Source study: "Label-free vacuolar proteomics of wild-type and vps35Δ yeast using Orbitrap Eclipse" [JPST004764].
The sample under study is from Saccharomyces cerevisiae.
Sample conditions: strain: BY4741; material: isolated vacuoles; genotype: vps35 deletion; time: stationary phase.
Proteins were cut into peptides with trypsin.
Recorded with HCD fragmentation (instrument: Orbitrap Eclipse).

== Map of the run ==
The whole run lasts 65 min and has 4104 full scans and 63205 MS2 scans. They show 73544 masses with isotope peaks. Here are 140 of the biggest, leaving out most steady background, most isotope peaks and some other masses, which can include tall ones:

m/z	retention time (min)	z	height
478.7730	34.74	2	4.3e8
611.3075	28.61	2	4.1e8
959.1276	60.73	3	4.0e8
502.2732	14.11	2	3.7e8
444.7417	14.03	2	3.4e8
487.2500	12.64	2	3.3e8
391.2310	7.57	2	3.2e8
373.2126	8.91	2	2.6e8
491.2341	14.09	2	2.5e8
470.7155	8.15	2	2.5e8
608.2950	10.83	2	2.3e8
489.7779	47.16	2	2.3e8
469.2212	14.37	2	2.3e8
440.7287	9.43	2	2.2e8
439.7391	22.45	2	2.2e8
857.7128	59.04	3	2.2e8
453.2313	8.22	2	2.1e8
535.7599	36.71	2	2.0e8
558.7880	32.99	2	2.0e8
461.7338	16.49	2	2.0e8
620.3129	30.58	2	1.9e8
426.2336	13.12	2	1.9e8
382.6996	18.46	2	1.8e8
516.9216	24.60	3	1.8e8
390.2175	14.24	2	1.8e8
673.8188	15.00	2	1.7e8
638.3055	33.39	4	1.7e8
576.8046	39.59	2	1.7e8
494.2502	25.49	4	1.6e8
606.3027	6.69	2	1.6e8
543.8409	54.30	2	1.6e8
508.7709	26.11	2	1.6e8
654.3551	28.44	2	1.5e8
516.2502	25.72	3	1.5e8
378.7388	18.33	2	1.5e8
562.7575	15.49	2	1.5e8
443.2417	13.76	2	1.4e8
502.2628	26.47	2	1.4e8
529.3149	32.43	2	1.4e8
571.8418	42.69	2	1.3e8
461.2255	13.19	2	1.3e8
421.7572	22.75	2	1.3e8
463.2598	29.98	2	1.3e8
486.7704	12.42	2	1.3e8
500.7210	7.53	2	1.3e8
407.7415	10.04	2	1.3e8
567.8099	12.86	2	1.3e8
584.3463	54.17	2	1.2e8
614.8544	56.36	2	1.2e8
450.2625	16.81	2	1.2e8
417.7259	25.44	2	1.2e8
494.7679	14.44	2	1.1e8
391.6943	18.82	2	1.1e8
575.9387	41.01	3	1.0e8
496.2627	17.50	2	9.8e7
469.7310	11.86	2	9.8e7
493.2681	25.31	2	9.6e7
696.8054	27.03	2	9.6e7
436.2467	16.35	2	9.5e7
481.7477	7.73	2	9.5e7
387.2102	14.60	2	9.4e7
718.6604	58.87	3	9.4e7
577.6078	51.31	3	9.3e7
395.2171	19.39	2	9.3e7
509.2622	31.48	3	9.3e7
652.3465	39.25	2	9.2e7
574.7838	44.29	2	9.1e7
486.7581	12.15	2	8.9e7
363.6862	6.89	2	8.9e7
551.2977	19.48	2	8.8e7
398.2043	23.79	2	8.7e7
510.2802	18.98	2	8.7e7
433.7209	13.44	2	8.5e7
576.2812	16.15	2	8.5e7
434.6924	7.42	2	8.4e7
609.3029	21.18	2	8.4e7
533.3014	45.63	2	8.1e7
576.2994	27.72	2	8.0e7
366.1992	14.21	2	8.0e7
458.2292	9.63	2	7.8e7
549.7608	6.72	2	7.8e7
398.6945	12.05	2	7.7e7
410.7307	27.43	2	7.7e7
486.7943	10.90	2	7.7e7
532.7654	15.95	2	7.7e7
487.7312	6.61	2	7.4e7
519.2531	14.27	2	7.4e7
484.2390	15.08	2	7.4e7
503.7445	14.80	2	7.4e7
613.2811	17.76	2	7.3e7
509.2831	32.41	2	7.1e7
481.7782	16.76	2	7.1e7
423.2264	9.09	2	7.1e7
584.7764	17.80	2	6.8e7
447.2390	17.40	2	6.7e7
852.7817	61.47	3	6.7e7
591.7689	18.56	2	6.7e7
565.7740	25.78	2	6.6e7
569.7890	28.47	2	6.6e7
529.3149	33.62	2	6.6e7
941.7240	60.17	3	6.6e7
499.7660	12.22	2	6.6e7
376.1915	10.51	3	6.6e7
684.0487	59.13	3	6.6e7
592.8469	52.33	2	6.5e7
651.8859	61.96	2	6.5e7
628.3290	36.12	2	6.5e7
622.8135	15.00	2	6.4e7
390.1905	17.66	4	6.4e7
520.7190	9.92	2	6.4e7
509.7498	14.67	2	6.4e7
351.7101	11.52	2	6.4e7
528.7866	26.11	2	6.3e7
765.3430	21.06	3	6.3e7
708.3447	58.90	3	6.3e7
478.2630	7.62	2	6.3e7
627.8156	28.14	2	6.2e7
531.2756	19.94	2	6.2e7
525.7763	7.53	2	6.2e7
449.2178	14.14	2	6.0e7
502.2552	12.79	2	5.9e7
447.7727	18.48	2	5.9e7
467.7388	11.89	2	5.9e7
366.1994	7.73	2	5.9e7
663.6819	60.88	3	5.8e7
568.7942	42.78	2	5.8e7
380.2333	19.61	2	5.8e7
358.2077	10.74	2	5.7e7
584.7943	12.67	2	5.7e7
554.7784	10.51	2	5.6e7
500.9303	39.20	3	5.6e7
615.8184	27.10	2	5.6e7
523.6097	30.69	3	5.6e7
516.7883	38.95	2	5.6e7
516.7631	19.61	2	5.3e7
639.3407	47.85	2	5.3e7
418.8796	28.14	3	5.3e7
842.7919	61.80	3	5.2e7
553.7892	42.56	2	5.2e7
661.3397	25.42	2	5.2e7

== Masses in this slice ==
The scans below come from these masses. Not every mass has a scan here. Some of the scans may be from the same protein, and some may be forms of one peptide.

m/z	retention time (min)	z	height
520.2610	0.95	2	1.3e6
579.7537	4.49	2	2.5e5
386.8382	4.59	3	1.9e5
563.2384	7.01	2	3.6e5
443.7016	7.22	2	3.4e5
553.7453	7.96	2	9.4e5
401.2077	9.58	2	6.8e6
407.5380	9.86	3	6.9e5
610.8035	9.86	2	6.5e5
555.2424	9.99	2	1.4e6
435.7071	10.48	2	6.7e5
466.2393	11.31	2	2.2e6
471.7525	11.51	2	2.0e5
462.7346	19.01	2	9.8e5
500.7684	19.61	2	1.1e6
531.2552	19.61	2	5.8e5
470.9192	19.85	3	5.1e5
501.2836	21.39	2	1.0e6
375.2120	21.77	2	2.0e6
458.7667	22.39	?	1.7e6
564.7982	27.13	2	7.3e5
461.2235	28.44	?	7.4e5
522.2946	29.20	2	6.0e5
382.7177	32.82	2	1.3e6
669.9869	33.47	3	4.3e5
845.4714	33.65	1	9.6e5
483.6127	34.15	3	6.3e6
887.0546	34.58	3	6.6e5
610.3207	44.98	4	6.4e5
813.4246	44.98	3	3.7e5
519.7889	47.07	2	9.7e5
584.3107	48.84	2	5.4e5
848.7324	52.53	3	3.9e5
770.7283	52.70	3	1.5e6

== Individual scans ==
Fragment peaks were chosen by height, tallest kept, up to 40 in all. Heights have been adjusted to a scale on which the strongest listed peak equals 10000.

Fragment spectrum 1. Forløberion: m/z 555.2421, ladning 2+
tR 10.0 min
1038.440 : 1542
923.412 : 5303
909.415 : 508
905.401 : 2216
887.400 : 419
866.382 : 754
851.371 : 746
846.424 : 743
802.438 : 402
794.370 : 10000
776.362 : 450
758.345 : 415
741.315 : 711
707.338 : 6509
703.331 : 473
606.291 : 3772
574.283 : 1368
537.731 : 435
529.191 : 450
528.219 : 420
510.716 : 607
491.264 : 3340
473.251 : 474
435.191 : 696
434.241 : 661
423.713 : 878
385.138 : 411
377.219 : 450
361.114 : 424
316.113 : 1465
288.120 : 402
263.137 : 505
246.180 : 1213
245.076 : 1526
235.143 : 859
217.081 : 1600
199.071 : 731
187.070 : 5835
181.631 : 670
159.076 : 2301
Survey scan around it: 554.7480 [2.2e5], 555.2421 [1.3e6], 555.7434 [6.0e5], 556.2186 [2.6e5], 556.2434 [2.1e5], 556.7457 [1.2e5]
Peptide: ADESTDGGMVK
How sure: very strong
Assignments: y2 = 246.18 | y3 = 377.22 | y4 = 434.24 | y5 = 491.26 | y6 = 606.29 | y7 = 707.34 | y8 = 794.37 | y9 = 923.41 | y10 = 1038.44 | b2 = 187.07 | b3 = 316.11 | y8-H2O = 776.36 | y9-H2O = 905.40 | y10-H2O++ = 510.72 | b4-H2O = 385.14 | a2 = 159.08 | a3 = 288.12 | internal ES-H2O = 199.07 | internal ES = 217.08 | internal DE = 245.08 | internal DGGM = 361.11

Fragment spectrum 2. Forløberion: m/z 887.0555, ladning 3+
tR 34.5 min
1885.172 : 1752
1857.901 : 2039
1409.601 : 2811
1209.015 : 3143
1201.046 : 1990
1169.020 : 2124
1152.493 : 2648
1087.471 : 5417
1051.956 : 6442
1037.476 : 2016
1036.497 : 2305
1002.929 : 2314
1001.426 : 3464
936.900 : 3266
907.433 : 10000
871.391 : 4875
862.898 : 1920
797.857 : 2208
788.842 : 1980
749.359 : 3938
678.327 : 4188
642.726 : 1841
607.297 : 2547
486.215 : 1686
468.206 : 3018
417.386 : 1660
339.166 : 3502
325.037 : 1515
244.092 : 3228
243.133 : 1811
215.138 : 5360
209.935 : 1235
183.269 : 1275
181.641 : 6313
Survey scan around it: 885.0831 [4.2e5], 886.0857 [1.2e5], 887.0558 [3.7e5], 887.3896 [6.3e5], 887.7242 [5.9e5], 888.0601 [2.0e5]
Peptide: ELNEATEMFGKEDEEGTAATETEK
How sure: very strong
Assignments: y5 = 607.30 | y6 = 678.33 | y7 = 749.36 | y9 = 907.43 | y13 = 1409.60 | y15++ = 797.86 | y16++ = 871.39 | y17++ = 936.90 | y18++ = 1001.43 | y19++ = 1051.96 | y20++ = 1087.47 | y22++ = 1209.02 | b2 = 243.13 | b4 = 486.22 | y15-H2O++ = 788.84 | b3-H2O = 339.17 | b4-H2O = 468.21 | a2 = 215.14 | internal NE = 244.09

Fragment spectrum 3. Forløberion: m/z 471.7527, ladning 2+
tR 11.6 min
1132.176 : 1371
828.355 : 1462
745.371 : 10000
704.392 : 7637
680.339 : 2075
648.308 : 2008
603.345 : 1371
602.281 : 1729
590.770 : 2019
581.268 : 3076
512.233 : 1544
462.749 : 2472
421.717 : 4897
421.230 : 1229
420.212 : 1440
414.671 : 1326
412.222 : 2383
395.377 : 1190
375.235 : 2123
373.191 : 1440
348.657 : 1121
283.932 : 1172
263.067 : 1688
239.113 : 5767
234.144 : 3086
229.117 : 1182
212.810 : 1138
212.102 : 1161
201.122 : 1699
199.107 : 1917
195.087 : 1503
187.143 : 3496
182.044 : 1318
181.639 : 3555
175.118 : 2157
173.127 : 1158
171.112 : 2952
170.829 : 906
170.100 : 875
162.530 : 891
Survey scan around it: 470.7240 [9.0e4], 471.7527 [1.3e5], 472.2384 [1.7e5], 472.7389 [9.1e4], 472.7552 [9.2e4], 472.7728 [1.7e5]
Peptide: THTIDLSR
How sure: very strong
Assignments: y1 = 175.12 | y3 = 375.24 | y5 = 603.35 | y6 = 704.39 | y7++ = 421.23 | b2 = 239.11 | y7-H2O++ = 412.22 | p-H2O++ = 462.75

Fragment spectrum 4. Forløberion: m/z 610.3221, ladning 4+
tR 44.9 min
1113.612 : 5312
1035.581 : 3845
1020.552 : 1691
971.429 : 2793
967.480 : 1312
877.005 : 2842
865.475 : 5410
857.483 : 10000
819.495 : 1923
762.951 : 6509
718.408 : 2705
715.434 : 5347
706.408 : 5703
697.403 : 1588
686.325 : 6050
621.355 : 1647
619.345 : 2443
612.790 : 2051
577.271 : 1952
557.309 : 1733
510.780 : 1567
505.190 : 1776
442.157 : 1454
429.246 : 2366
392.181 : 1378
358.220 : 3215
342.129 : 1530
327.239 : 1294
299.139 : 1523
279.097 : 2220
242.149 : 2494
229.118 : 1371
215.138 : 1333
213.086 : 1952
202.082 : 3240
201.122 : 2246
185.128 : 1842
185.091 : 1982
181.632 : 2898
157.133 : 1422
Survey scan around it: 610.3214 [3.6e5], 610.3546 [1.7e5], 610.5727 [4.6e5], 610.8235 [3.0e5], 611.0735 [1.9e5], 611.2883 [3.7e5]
Peptide: ETEYYDILGIKPEATPTEIKK
How sure: strong
Assignments: y6 = 715.43 | y6++ = 358.22 | y10 = 1113.61 | y10++ = 557.31 | y11++ = 621.36 | y13++ = 706.41 | y14++ = 762.95 | y15++ = 819.50 | y16++ = 877.01 | y13-H2O++ = 697.40 | b2-H2O = 213.09 | b3-H2O = 342.13 | b4-H2O = 505.19 | internal YDI = 392.18 | internal YYD = 442.16
Probable second peptide in the scan: IAGLFVSGAISGK (2+, m/z 610.35): b2 = 185.13 | b3 = 242.15 | y8 = 718.41 | y9 = 865.48 | y11 = 1035.58

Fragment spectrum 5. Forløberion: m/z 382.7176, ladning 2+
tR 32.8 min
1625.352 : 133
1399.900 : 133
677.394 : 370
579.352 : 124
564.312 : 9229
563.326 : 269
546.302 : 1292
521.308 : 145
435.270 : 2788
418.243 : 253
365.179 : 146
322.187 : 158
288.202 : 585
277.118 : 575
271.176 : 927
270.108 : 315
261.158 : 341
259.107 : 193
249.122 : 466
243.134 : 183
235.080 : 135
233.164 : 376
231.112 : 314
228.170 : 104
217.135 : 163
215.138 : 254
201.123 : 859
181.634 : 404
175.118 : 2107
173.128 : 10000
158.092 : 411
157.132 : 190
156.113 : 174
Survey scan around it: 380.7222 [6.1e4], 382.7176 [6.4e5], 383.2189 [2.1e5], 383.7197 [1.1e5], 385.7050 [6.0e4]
Peptide: no confident match

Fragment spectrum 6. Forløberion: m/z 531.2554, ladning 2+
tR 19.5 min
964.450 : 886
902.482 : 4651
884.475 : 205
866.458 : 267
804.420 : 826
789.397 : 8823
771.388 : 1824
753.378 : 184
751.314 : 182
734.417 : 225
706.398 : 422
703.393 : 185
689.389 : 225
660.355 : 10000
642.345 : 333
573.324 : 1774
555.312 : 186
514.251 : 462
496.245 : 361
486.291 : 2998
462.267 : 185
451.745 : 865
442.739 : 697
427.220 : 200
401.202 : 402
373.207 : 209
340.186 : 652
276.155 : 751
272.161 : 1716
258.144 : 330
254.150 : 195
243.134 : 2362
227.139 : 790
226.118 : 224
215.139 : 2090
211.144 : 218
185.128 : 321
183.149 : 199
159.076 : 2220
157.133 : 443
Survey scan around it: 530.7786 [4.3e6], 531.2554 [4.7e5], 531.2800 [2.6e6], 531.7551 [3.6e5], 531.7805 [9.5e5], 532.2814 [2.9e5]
Peptide: PC(+57.02)DNLSSLR
How sure: moderate
Assignments: y4 = 462.27 | y6 = 689.39 | y7 = 804.42 | y8 = 964.45

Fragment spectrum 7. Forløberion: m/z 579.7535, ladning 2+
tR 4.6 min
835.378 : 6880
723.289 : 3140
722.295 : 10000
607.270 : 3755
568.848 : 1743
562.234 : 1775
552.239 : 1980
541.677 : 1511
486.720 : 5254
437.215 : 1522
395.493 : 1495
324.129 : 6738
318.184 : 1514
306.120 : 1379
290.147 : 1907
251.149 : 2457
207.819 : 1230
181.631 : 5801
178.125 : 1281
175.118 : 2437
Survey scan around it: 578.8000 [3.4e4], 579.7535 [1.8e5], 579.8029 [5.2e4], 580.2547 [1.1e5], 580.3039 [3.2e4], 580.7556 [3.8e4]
Peptide: GEHIN(+0.98)STEDR
How sure: very strong
Assignments: y1 = 175.12 | y2 = 290.15 | y5 = 607.27 | y6 = 722.30 | y7 = 835.38 | y8++ = 486.72 | b3 = 324.13 | b4 = 437.22 | b5 = 552.24 | b3-H2O = 306.12 | b7-NH3 = 723.29 | internal HI = 251.15

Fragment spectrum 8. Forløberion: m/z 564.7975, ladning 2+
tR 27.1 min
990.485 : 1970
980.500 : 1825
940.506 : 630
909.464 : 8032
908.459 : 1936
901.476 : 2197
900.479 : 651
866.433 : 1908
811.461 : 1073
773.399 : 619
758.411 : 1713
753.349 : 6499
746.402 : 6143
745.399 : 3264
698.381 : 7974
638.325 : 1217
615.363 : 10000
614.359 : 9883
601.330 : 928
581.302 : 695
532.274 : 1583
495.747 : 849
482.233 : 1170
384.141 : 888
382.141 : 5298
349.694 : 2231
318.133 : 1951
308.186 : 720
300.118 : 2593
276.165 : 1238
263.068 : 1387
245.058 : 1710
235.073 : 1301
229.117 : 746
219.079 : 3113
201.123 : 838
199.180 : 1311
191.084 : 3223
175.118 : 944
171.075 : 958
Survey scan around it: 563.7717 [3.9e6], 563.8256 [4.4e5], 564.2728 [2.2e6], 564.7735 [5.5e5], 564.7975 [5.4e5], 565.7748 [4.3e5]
Peptide: STELPPIDTR
How sure: very strong
Assignments: y1 = 175.12 | y2 = 276.17 | y5 = 601.33 | y6 = 698.38 | y6++ = 349.69 | y7 = 811.46 | y8 = 940.51 | b2-H2O = 171.08 | b3-H2O = 300.12
Probable second peptide in the scan: M(+15.99)AYMPTQLR (2+, m/z 563.77): b2 = 219.08 | b3 = 382.14 | y5 = 614.36 | y6 = 745.40 | y7 = 908.46

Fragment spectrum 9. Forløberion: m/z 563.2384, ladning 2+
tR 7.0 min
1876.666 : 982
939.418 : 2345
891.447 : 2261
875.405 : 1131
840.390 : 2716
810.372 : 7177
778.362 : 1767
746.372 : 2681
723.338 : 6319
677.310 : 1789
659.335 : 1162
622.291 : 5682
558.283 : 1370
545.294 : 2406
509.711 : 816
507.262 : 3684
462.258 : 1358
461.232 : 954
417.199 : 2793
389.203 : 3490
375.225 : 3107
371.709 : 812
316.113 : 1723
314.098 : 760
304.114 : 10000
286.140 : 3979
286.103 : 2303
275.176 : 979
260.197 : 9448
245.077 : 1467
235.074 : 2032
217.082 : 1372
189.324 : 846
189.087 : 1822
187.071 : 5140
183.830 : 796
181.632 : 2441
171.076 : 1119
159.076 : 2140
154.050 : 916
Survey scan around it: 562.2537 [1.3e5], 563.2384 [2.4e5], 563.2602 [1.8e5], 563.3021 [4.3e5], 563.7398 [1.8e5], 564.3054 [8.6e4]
Relative to scan 1, this peptide measures about 15.99 Da heavier. Recurring here: scan 1's b2 and b3. Moved by the same mass: scan 1's y5 to 507.26, y6 to 622.29, y7 to 723.34, y8 to 810.37, y9 to 939.42.
Peptide: ADESTDGGM(+15.99)VK
How sure: very strong
Assignments: y5 = 507.26 | y6 = 622.29 | y7 = 723.34 | y8 = 810.37 | y9 = 939.42 | b2 = 187.07 | b3 = 316.11 | y7-CH4SO = 659.34 | y8-CH4SO = 746.37 | a2 = 159.08 | internal STD-H2O = 286.10 | internal STD = 304.11

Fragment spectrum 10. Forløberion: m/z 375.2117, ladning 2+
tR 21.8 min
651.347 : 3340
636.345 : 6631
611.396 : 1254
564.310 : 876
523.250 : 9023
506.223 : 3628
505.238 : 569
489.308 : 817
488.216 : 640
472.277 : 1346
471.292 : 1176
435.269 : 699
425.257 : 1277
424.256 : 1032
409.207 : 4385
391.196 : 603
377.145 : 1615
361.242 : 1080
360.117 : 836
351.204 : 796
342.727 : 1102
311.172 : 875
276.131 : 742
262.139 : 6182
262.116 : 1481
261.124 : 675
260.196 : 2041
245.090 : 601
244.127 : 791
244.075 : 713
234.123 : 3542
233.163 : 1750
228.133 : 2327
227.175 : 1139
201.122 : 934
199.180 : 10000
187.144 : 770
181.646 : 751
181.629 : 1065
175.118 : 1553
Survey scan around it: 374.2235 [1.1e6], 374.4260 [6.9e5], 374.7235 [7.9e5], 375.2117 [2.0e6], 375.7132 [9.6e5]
Peptide: not identified

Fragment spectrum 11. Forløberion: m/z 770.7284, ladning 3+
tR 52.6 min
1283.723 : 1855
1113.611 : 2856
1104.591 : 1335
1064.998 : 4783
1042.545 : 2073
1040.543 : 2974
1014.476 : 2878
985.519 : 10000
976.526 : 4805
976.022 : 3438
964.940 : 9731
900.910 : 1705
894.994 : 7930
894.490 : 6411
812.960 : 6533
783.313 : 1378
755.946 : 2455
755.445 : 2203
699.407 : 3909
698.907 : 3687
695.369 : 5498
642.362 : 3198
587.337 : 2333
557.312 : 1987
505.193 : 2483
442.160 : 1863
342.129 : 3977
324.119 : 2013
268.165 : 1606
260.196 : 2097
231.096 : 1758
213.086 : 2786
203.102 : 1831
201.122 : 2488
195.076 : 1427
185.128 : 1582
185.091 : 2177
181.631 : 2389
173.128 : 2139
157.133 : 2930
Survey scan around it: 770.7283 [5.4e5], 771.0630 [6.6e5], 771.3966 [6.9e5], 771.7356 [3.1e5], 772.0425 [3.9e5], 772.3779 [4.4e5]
Against scan 4, this peptide measures about 128.10 Da lighter. Shifted by that mass, divided by the ion's charge: that scan's y6 to 587.34 (y5 here), y10 to 985.52 (y9 here), y11++ to 557.31 (y10++ here), y13++ to 642.36 (y12++ here), y14++ to 698.91 (y13++ here).
Peptide: ETEYYDILGIKPEATPTEIK
How sure: very strong
Assignments: y2 = 260.20 | y5 = 587.34 | y9 = 985.52 | y10 = 1113.61 | y10++ = 557.31 | y12 = 1283.72 | y12++ = 642.36 | y13++ = 698.91 | y14++ = 755.45 | y15++ = 812.96 | y16++ = 894.49 | y17++ = 976.02 | y18++ = 1040.54 | b2 = 231.10 | b2-H2O = 213.09 | b3-H2O = 342.13 | b4-H2O = 505.19 | a2 = 203.10 | internal YYD = 442.16 | y13++ isotope = 699.41 | y14++ isotope = 755.95 | y16++ isotope = 894.99 | y17++ isotope = 976.53

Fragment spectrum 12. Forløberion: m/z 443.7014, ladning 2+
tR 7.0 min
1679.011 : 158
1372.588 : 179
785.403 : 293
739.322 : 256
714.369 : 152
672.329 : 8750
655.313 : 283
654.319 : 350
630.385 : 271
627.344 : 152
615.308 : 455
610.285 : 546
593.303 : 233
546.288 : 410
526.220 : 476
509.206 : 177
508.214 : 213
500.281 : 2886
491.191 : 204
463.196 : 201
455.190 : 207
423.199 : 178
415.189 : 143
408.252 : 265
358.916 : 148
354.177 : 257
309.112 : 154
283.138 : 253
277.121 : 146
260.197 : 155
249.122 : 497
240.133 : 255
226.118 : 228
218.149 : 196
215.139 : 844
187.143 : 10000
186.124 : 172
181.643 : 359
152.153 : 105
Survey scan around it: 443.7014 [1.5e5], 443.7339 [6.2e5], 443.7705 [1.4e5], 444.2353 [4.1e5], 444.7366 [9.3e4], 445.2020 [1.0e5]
Peptide: FESTM(+15.99)AGK
How sure: strong
Assignments: y6 = 610.29 | y7 = 739.32 | b2 = 277.12 | y2-H2O = 186.12 | y6-CH4SO = 546.29 | a2 = 249.12

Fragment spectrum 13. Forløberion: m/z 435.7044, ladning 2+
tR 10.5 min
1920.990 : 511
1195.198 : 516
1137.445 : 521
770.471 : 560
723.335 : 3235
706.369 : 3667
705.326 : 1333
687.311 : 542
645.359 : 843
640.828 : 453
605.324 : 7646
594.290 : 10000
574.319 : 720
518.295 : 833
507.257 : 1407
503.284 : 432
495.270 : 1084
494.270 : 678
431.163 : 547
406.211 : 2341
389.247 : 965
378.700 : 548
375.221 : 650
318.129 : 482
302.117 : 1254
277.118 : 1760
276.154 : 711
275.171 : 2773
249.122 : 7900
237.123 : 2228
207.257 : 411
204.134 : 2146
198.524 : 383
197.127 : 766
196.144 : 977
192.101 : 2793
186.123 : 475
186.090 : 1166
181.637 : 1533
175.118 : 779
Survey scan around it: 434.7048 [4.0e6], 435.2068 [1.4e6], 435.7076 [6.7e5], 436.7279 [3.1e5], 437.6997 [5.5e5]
Relative to scan 12, this peptide measures about 15.99 Da lighter. The peaks in common include that scan's b2. Shifted by that mass: that scan's y6 to 594.29, y7 to 723.34.
Peptide: FESTMAGK
How sure: very strong
Assignments: y2 = 204.13 | y3 = 275.17 | y4 = 406.21 | y5 = 507.26 | y6 = 594.29 | y7 = 723.34 | b2 = 277.12 | y2-H2O = 186.12 | y7-H2O = 705.33 | a2 = 249.12 | internal EST = 318.13

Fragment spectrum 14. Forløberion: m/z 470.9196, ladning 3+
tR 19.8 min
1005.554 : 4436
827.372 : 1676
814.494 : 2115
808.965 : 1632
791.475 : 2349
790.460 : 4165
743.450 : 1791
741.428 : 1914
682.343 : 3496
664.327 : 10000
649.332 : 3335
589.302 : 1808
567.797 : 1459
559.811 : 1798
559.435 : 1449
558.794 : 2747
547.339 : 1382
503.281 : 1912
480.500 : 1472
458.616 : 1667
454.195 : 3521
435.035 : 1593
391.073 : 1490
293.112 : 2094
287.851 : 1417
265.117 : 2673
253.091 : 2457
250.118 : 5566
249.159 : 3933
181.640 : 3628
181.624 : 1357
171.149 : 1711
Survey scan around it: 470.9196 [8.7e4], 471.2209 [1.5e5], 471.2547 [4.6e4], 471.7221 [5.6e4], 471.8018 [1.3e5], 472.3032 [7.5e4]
Peptide: IYESQGK(+58.01)TLSVK
How sure: weak
Assignments: y5 = 547.34 | y7 = 790.46 | y9 = 1005.55 | y9++ = 503.28 | y10++ = 567.80 | y11++ = 649.33 | y10-H2O++ = 558.79 | a2 = 249.16

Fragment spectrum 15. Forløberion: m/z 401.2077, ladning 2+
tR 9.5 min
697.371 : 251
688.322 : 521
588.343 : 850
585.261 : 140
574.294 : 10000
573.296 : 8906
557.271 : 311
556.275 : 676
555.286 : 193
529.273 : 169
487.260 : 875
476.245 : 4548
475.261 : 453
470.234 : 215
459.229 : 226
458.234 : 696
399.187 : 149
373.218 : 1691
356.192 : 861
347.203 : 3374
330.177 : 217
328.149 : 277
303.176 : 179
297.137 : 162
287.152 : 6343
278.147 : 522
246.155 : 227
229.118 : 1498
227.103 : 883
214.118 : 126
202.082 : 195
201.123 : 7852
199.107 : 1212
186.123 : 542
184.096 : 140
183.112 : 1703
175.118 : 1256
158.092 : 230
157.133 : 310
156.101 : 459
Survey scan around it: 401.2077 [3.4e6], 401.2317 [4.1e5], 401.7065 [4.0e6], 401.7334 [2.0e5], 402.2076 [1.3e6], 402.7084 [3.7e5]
Peptide: LDPETAR
How sure: very strong
Assignments: y1 = 175.12 | y2 = 246.16 | y3 = 347.20 | y4 = 476.25 | y5 = 573.30 | y5++ = 287.15 | y6 = 688.32 | b2 = 229.12 | y1-NH3 = 158.09 | y3-NH3 = 330.18 | y4-H2O = 458.23 | y5-H2O = 555.29 | y5-NH3 = 556.28 | y5-H2O++ = 278.15 | a2 = 201.12 | internal PE-CO = 199.11 | internal PE = 227.10 | internal PET = 328.15 | internal PETA = 399.19

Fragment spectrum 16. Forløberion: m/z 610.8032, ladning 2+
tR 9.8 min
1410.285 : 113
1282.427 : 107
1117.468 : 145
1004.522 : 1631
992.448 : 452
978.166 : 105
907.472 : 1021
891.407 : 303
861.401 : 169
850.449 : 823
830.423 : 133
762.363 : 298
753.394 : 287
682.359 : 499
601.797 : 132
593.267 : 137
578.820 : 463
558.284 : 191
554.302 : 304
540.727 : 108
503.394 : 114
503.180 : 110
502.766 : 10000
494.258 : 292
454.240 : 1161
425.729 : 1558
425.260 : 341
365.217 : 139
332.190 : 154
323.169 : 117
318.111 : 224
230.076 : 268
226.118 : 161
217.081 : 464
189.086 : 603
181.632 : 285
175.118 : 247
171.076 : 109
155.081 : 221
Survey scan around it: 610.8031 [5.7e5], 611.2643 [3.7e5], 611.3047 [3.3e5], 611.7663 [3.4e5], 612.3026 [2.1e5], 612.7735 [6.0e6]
Peptide: SEPGPAQEHIR
How sure: very strong
Assignments: y1 = 175.12 | y3 = 425.26 | y4 = 554.30 | y5 = 682.36 | y6 = 753.39 | y7 = 850.45 | y7++ = 425.73 | y8 = 907.47 | y8++ = 454.24 | y9 = 1004.52 | y9++ = 502.77 | b2 = 217.08 | y10-H2O++ = 558.28 | a2 = 189.09 | p-H2O++ = 601.80 | internal PG = 155.08 | internal GPA = 226.12 | internal PGPA = 323.17

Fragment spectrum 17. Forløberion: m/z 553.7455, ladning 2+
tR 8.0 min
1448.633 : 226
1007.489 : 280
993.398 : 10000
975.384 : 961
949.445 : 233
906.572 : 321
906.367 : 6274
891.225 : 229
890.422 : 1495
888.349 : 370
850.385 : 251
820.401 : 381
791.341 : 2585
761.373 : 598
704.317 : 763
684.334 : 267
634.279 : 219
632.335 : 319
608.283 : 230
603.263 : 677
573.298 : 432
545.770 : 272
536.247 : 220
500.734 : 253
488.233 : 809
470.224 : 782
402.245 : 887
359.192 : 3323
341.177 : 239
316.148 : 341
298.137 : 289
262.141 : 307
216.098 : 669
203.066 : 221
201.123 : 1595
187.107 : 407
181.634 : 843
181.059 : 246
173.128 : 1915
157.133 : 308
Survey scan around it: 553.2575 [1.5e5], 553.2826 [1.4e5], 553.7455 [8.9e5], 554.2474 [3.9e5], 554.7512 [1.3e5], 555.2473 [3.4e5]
Peptide: ISDSTDEPDK
How sure: very strong
Assignments: y2 = 262.14 | y3 = 359.19 | y4 = 488.23 | y5 = 603.26 | y6 = 704.32 | y7 = 791.34 | y8 = 906.37 | y9 = 993.40 | b2 = 201.12 | b3 = 316.15 | y3-H2O = 341.18 | y4-H2O = 470.22 | y8-H2O = 888.35 | y9-H2O = 975.38 | b3-H2O = 298.14 | a2 = 173.13 | internal SD = 203.07

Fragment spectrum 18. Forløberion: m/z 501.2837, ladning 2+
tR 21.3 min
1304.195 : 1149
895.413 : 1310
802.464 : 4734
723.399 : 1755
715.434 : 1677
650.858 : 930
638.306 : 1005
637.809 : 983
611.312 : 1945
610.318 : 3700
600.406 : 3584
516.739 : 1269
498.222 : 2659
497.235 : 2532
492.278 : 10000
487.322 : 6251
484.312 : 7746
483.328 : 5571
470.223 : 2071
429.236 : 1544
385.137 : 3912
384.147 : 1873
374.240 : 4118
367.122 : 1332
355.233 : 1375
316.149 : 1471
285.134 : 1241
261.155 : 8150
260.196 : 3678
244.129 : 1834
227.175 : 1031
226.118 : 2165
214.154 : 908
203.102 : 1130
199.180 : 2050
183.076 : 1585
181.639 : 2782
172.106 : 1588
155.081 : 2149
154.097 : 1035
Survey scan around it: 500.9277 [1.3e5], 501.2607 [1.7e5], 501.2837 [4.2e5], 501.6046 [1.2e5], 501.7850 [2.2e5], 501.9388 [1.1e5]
Peptide: QASDILINK
How sure: very strong
Assignments: y2 = 261.16 | y3 = 374.24 | y4 = 487.32 | y5 = 600.41 | y6 = 715.43 | y7 = 802.46 | y2-NH3 = 244.13 | b2-NH3 = 183.08 | b4-H2O = 384.15 | b4-NH3 = 385.14 | b5-H2O = 497.24 | b5-NH3 = 498.22 | b6-H2O = 610.32 | b7-H2O = 723.40 | a2 = 172.11 | p-H2O++ = 492.28 | internal IL-CO = 199.18 | internal IL = 227.18 | internal SDI = 316.15 | internal SDIL = 429.24

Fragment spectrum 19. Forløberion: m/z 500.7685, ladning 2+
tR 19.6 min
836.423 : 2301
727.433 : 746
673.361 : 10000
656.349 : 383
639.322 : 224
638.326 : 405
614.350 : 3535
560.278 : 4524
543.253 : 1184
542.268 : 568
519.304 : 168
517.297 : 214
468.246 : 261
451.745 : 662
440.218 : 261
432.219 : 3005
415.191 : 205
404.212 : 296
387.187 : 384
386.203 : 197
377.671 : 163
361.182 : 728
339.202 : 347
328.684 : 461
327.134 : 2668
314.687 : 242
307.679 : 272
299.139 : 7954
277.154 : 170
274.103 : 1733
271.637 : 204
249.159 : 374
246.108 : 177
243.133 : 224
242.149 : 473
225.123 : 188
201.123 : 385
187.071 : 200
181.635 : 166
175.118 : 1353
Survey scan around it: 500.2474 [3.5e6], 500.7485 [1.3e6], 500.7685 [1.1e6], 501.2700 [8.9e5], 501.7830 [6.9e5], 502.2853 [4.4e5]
Peptide: SGELPLQEK
How sure: very strong
Assignments: y3 = 404.21 | y4 = 517.30 | y5 = 614.35 | y5++ = 307.68 | y6 = 727.43 | b3 = 274.10 | b4 = 387.19 | y3-H2O = 386.20 | a3 = 246.11 | internal PLQ = 339.20 | internal PLQE = 468.25
Probable second peptide in the scan: YYLQAADR (2+, m/z 500.25): y1 = 175.12 | b2 = 327.13 | y3 = 361.18 | y4 = 432.22 | b3 = 440.22 | y5 = 560.28 | y6 = 673.36 | y7 = 836.42

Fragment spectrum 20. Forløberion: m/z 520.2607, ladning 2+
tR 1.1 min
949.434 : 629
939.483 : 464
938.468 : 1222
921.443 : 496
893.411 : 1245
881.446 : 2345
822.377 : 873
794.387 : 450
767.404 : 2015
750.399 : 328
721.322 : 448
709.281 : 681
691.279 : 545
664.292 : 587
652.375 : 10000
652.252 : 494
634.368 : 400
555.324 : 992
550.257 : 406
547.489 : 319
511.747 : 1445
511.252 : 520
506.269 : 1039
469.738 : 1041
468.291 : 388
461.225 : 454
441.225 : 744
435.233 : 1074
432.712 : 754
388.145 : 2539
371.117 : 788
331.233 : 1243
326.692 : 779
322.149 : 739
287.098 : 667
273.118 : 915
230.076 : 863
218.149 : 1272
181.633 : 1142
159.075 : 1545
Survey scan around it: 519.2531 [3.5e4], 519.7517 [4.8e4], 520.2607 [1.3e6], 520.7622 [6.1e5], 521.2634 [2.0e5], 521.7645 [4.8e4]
Peptide: TGNDPSHIAK
How sure: very strong
Assignments: y2 = 218.15 | y3 = 331.23 | y4 = 468.29 | y5 = 555.32 | y6 = 652.38 | y6++ = 326.69 | y7 = 767.40 | y8 = 881.45 | y8++ = 441.23 | y9 = 938.47 | y9++ = 469.74 | b2 = 159.08 | b3 = 273.12 | b4 = 388.15 | b7 = 709.28 | b8 = 822.38 | b9 = 893.41 | y6-H2O = 634.37 | y8-NH3++ = 432.71 | y9-NH3 = 921.44 | y9-NH3++ = 461.23 | b4-NH3 = 371.12 | b7-H2O = 691.28 | p-H2O++ = 511.25 | p-NH3++ = 511.75 | internal ND = 230.08 | internal GND = 287.10 | internal PSH = 322.15 | internal PSHI = 435.23 | internal PSHIA = 506.27

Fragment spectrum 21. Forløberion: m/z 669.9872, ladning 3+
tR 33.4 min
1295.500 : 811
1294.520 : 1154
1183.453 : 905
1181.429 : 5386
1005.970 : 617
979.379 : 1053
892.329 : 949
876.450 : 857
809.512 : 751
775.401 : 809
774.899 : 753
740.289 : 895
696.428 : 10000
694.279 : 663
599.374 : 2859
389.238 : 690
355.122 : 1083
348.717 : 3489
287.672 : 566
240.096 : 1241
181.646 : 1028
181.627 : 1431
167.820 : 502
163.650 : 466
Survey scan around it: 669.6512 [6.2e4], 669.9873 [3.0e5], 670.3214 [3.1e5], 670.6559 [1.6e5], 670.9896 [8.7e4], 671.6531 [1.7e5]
Peptide: EQDSPHSESSDLPPILEK
How sure: strong
Assignments: y3 = 389.24 | y5 = 599.37 | y6 = 696.43 | y6++ = 348.72 | y7 = 809.51 | y14++ = 774.90 | b6 = 694.28 | b2-H2O = 240.10 | b3-H2O = 355.12 | b9-H2O = 979.38 | b11-H2O = 1181.43 | b12-H2O = 1294.52 | b12-NH3 = 1295.50 | y14++ isotope = 775.40

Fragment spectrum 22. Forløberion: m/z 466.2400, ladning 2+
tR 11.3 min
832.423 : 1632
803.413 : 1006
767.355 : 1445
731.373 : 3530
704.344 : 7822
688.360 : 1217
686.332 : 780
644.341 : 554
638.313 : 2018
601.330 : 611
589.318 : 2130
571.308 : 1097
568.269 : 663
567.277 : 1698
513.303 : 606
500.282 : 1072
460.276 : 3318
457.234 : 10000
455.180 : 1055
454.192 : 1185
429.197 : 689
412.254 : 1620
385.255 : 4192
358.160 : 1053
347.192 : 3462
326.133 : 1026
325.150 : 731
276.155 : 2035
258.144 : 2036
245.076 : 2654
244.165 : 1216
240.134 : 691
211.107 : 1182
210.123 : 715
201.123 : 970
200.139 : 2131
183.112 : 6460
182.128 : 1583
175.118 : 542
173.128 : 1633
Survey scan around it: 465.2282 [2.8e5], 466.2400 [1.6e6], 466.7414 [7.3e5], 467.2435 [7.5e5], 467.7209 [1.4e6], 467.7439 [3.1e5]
Peptide: QVDELAEK
How sure: very strong
Assignments: y2 = 276.16 | y3 = 347.19 | y4 = 460.28 | y5 = 589.32 | y6 = 704.34 | y7 = 803.41 | y2-H2O = 258.14 | y5-H2O = 571.31 | y6-H2O = 686.33 | b2-H2O = 210.12 | b2-NH3 = 211.11 | b3-H2O = 325.15 | b3-NH3 = 326.13 | b4-H2O = 454.19 | b4-NH3 = 455.18 | b5-H2O = 567.28 | b6-H2O = 638.31 | b7-H2O = 767.36 | a2 = 200.14 | p-H2O++ = 457.23 | internal DE = 245.08 | internal DEL = 358.16 | internal DELA = 429.20

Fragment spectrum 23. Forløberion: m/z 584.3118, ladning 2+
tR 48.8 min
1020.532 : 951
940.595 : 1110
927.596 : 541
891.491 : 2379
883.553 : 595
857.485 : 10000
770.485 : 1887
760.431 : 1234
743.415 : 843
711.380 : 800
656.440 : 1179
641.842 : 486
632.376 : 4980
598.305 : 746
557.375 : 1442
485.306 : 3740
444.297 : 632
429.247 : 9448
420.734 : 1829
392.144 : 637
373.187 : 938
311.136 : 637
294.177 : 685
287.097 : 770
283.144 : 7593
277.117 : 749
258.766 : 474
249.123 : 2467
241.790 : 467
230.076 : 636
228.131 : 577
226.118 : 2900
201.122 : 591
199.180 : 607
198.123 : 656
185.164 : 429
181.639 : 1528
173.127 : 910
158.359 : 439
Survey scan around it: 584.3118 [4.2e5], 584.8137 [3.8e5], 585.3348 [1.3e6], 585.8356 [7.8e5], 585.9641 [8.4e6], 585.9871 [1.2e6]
Peptide: YFPQFPQLK
How sure: very strong
Assignments: y4 = 485.31 | y5 = 632.38 | y6 = 760.43 | y7 = 857.49 | y7++ = 429.25 | b2 = 311.14 | y6-NH3 = 743.42 | y7-NH3++ = 420.73 | a2 = 283.14 | internal PQ-CO = 198.12 | internal PQ = 226.12 | internal FPQ = 373.19 | internal PQFPQL = 711.38

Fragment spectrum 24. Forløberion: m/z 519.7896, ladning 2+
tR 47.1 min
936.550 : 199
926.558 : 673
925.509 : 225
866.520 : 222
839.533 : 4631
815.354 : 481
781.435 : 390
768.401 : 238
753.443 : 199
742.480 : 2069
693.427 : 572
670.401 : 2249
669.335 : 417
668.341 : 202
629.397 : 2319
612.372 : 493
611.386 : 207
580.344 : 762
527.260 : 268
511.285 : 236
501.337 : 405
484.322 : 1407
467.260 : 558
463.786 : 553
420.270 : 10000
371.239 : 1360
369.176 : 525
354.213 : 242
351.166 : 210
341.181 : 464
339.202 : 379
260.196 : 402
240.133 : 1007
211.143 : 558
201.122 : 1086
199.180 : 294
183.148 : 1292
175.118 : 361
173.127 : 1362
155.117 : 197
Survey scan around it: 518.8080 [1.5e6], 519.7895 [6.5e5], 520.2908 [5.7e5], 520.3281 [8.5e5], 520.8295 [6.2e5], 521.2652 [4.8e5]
Peptide: not identified

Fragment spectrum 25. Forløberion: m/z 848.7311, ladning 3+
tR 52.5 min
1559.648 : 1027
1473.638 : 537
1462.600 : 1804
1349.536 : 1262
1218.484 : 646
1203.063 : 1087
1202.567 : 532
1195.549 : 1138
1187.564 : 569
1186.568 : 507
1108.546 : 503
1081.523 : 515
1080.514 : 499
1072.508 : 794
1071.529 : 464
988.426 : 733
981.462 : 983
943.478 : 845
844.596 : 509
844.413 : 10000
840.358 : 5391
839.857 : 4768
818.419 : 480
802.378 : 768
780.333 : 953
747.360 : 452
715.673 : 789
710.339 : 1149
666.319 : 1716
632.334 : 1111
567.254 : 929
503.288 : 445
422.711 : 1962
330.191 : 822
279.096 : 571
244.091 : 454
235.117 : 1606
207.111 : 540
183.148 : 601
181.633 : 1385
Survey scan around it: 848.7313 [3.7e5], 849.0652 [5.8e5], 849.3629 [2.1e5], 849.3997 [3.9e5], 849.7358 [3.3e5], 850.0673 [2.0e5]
Peptide: DSHNLVSLDVDYDQVPDEIQSR
How sure: very strong
Assignments: y4 = 503.29 | y5 = 632.33 | y6 = 747.36 | y7 = 844.41 | y7++ = 422.71 | y8 = 943.48 | y9 = 1071.53 | y10 = 1186.57 | b5 = 567.25 | b6 = 666.32 | b9 = 981.46 | b10 = 1080.51 | b11 = 1195.55 | b13 = 1473.64 | internal DQ = 244.09 | internal DY = 279.10 | b10 isotope = 1081.52 | y10 isotope = 1187.56
Probable second peptide in the scan: HPLMDDYDWYWR (2+, m/z 848.86): b2 = 235.12 | y4 = 710.34 | y6 = 988.43 | y8 = 1218.48 | y10 = 1462.60 | y11 = 1559.65

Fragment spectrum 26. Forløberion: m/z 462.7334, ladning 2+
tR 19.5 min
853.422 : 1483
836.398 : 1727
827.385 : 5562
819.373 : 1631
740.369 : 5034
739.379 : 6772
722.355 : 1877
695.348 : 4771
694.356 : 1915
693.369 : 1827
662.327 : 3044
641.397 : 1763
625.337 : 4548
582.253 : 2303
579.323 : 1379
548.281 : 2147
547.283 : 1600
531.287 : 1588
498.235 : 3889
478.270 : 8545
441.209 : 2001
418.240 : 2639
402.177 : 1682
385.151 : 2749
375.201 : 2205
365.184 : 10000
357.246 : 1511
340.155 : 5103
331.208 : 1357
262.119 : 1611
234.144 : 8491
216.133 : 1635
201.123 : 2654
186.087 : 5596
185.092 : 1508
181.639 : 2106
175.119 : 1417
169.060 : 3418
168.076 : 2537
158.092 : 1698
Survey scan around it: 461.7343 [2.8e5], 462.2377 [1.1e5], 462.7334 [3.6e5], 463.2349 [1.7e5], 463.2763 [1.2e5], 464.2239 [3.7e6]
Peptide: ANNFIMSK
How sure: very strong
Assignments: y2 = 234.14 | y3 = 365.18 | y4 = 478.27 | y5 = 625.34 | y6 = 739.38 | y7 = 853.42 | b2 = 186.09 | y2-H2O = 216.13 | y6-NH3 = 722.36 | y7-NH3 = 836.40 | b2-H2O = 168.08 | b2-NH3 = 169.06 | a2 = 158.09 | internal NF = 262.12 | internal NFI = 375.20

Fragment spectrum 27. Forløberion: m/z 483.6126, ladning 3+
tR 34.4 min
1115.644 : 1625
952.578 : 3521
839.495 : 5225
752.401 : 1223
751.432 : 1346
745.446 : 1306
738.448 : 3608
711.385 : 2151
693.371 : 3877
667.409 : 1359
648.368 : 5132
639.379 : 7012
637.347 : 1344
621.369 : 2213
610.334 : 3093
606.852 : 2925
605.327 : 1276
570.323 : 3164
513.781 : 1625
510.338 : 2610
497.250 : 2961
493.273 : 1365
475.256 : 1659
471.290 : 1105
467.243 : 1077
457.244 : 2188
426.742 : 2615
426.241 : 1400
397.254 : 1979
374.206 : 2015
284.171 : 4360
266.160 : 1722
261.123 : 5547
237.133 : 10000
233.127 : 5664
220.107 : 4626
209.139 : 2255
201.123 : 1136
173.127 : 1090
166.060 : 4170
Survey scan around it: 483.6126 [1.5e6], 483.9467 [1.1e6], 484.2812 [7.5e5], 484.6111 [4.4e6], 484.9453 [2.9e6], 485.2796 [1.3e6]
Peptide: VHPYITVELLHK
How sure: very strong
Assignments: y2 = 284.17 | y3 = 397.25 | y4 = 510.34 | y5 = 639.38 | y6 = 738.45 | y7 = 839.50 | y8 = 952.58 | y9 = 1115.64 | y10++ = 606.85 | b2 = 237.13 | b4 = 497.25 | b5 = 610.33 | b6 = 711.39 | y2-H2O = 266.16 | y5-H2O = 621.37 | b6-H2O = 693.37 | a2 = 209.14 | internal TV-CO = 173.13 | internal TV = 201.12 | internal PY-CO = 233.13 | internal PY = 261.12 | internal PYI = 374.21 | internal PYIT = 475.26 | internal ELLH = 493.27

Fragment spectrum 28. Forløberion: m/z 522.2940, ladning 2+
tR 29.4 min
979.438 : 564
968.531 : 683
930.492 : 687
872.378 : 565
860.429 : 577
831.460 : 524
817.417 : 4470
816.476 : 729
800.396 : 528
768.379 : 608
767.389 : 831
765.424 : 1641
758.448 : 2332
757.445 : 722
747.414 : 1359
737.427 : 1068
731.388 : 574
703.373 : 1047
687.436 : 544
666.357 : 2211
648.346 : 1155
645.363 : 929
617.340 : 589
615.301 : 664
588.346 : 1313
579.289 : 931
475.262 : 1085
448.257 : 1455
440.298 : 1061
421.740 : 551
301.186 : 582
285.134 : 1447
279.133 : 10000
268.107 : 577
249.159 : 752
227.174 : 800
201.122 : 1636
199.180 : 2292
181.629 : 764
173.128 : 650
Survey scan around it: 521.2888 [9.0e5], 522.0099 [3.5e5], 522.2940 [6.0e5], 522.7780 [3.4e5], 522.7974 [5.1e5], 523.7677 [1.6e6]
Peptide: LLNDLSNVR
How sure: very strong
Assignments: y4 = 475.26 | y5 = 588.35 | y6 = 703.37 | y7 = 817.42 | y8 = 930.49 | b2 = 227.17 | y7-NH3 = 800.40 | a2 = 199.18

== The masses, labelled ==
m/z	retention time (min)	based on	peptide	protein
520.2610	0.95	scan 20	TGNDPSHIAK	PGI1
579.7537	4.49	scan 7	GEHIN(+0.98)STEDR	PGI1
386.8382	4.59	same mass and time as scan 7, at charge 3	GEHIN(+0.98)STEDR	PGI1
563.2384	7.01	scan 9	ADESTDGGM(+15.99)VK	CAJ1
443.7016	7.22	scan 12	FESTM(+15.99)AGK	CAJ1
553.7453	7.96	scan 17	ISDSTDEPDK	HER1
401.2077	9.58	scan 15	LDPETAR	SOP4
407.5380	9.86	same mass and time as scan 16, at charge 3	SEPGPAQEHIR	PMT5
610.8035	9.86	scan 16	SEPGPAQEHIR	PMT5
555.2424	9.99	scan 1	ADESTDGGMVK	CAJ1
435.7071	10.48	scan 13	FESTMAGK	CAJ1
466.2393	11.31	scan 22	QVDELAEK	CAJ1
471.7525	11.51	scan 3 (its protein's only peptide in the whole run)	THTIDLSR	YOL098C (rests on one peptide)
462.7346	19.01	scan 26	ANNFIMSK	CAJ1
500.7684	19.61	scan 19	SGELPLQEK	HER1 (or a close relative)
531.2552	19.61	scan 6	PC(+57.02)DNLSSLR (uncertain)	PMT5, if the peptide is right
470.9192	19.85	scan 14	IYESQGK(+58.01)TLSVK (only a guess)	PGI1, if the peptide is right
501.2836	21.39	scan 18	QASDILINK	HEM1
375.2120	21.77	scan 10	unlabelled	-
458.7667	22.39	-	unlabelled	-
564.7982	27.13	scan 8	STELPPIDTR	HER1
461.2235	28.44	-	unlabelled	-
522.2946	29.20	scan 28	LLNDLSNVR	HER1
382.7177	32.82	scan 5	unlabelled	-
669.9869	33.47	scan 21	EQDSPHSESSDLPPILEK	HER1
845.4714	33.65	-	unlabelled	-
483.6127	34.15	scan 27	VHPYITVELLHK	SOP4
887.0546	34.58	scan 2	ELNEATEMFGKEDEEGTAATETEK	CAJ1
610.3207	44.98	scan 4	ETEYYDILGIKPEATPTEIKK	CAJ1
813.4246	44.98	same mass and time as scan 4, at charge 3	ETEYYDILGIKPEATPTEIKK	CAJ1
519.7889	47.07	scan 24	unlabelled	-
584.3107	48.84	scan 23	YFPQFPQLK	HER1
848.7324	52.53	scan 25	DSHNLVSLDVDYDQVPDEIQSR	HER1
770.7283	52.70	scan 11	ETEYYDILGIKPEATPTEIK	CAJ1

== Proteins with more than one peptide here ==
- Scans 1, 2, 4, 9, 11, 12, 13, 22 and 26: 7 peptides of Protein CAJ1 (CAJ1, P39101). These scans cover residues 4-24, 109-143, 179-186, 238-245 and 300-307 of its 391 residues.
- Scans 7 and 20: 2 peptides of Glucose-6-phosphate isomerase (PGI1, P12709). These scans cover residues 96-105 and 241-250 of its 554 residues. Scan 14 may belong here too.
- Scans 8, 17, 19, 21, 23, 25 and 28: 7 peptides of HMG2-induced ER-remodeling protein 1 (HER1, Q12276). These scans cover residues 200-209, 274-291, 770-778, 822-831, 857-878, 967-975 and 1234-1242 of its 1246 residues. 1 of the peptides could also come from a close relative.
- Scans 15 and 27: 2 peptides of Protein SOP4 (SOP4, P39543). These scans cover residues 148-159 and 208-214 of its 234 residues.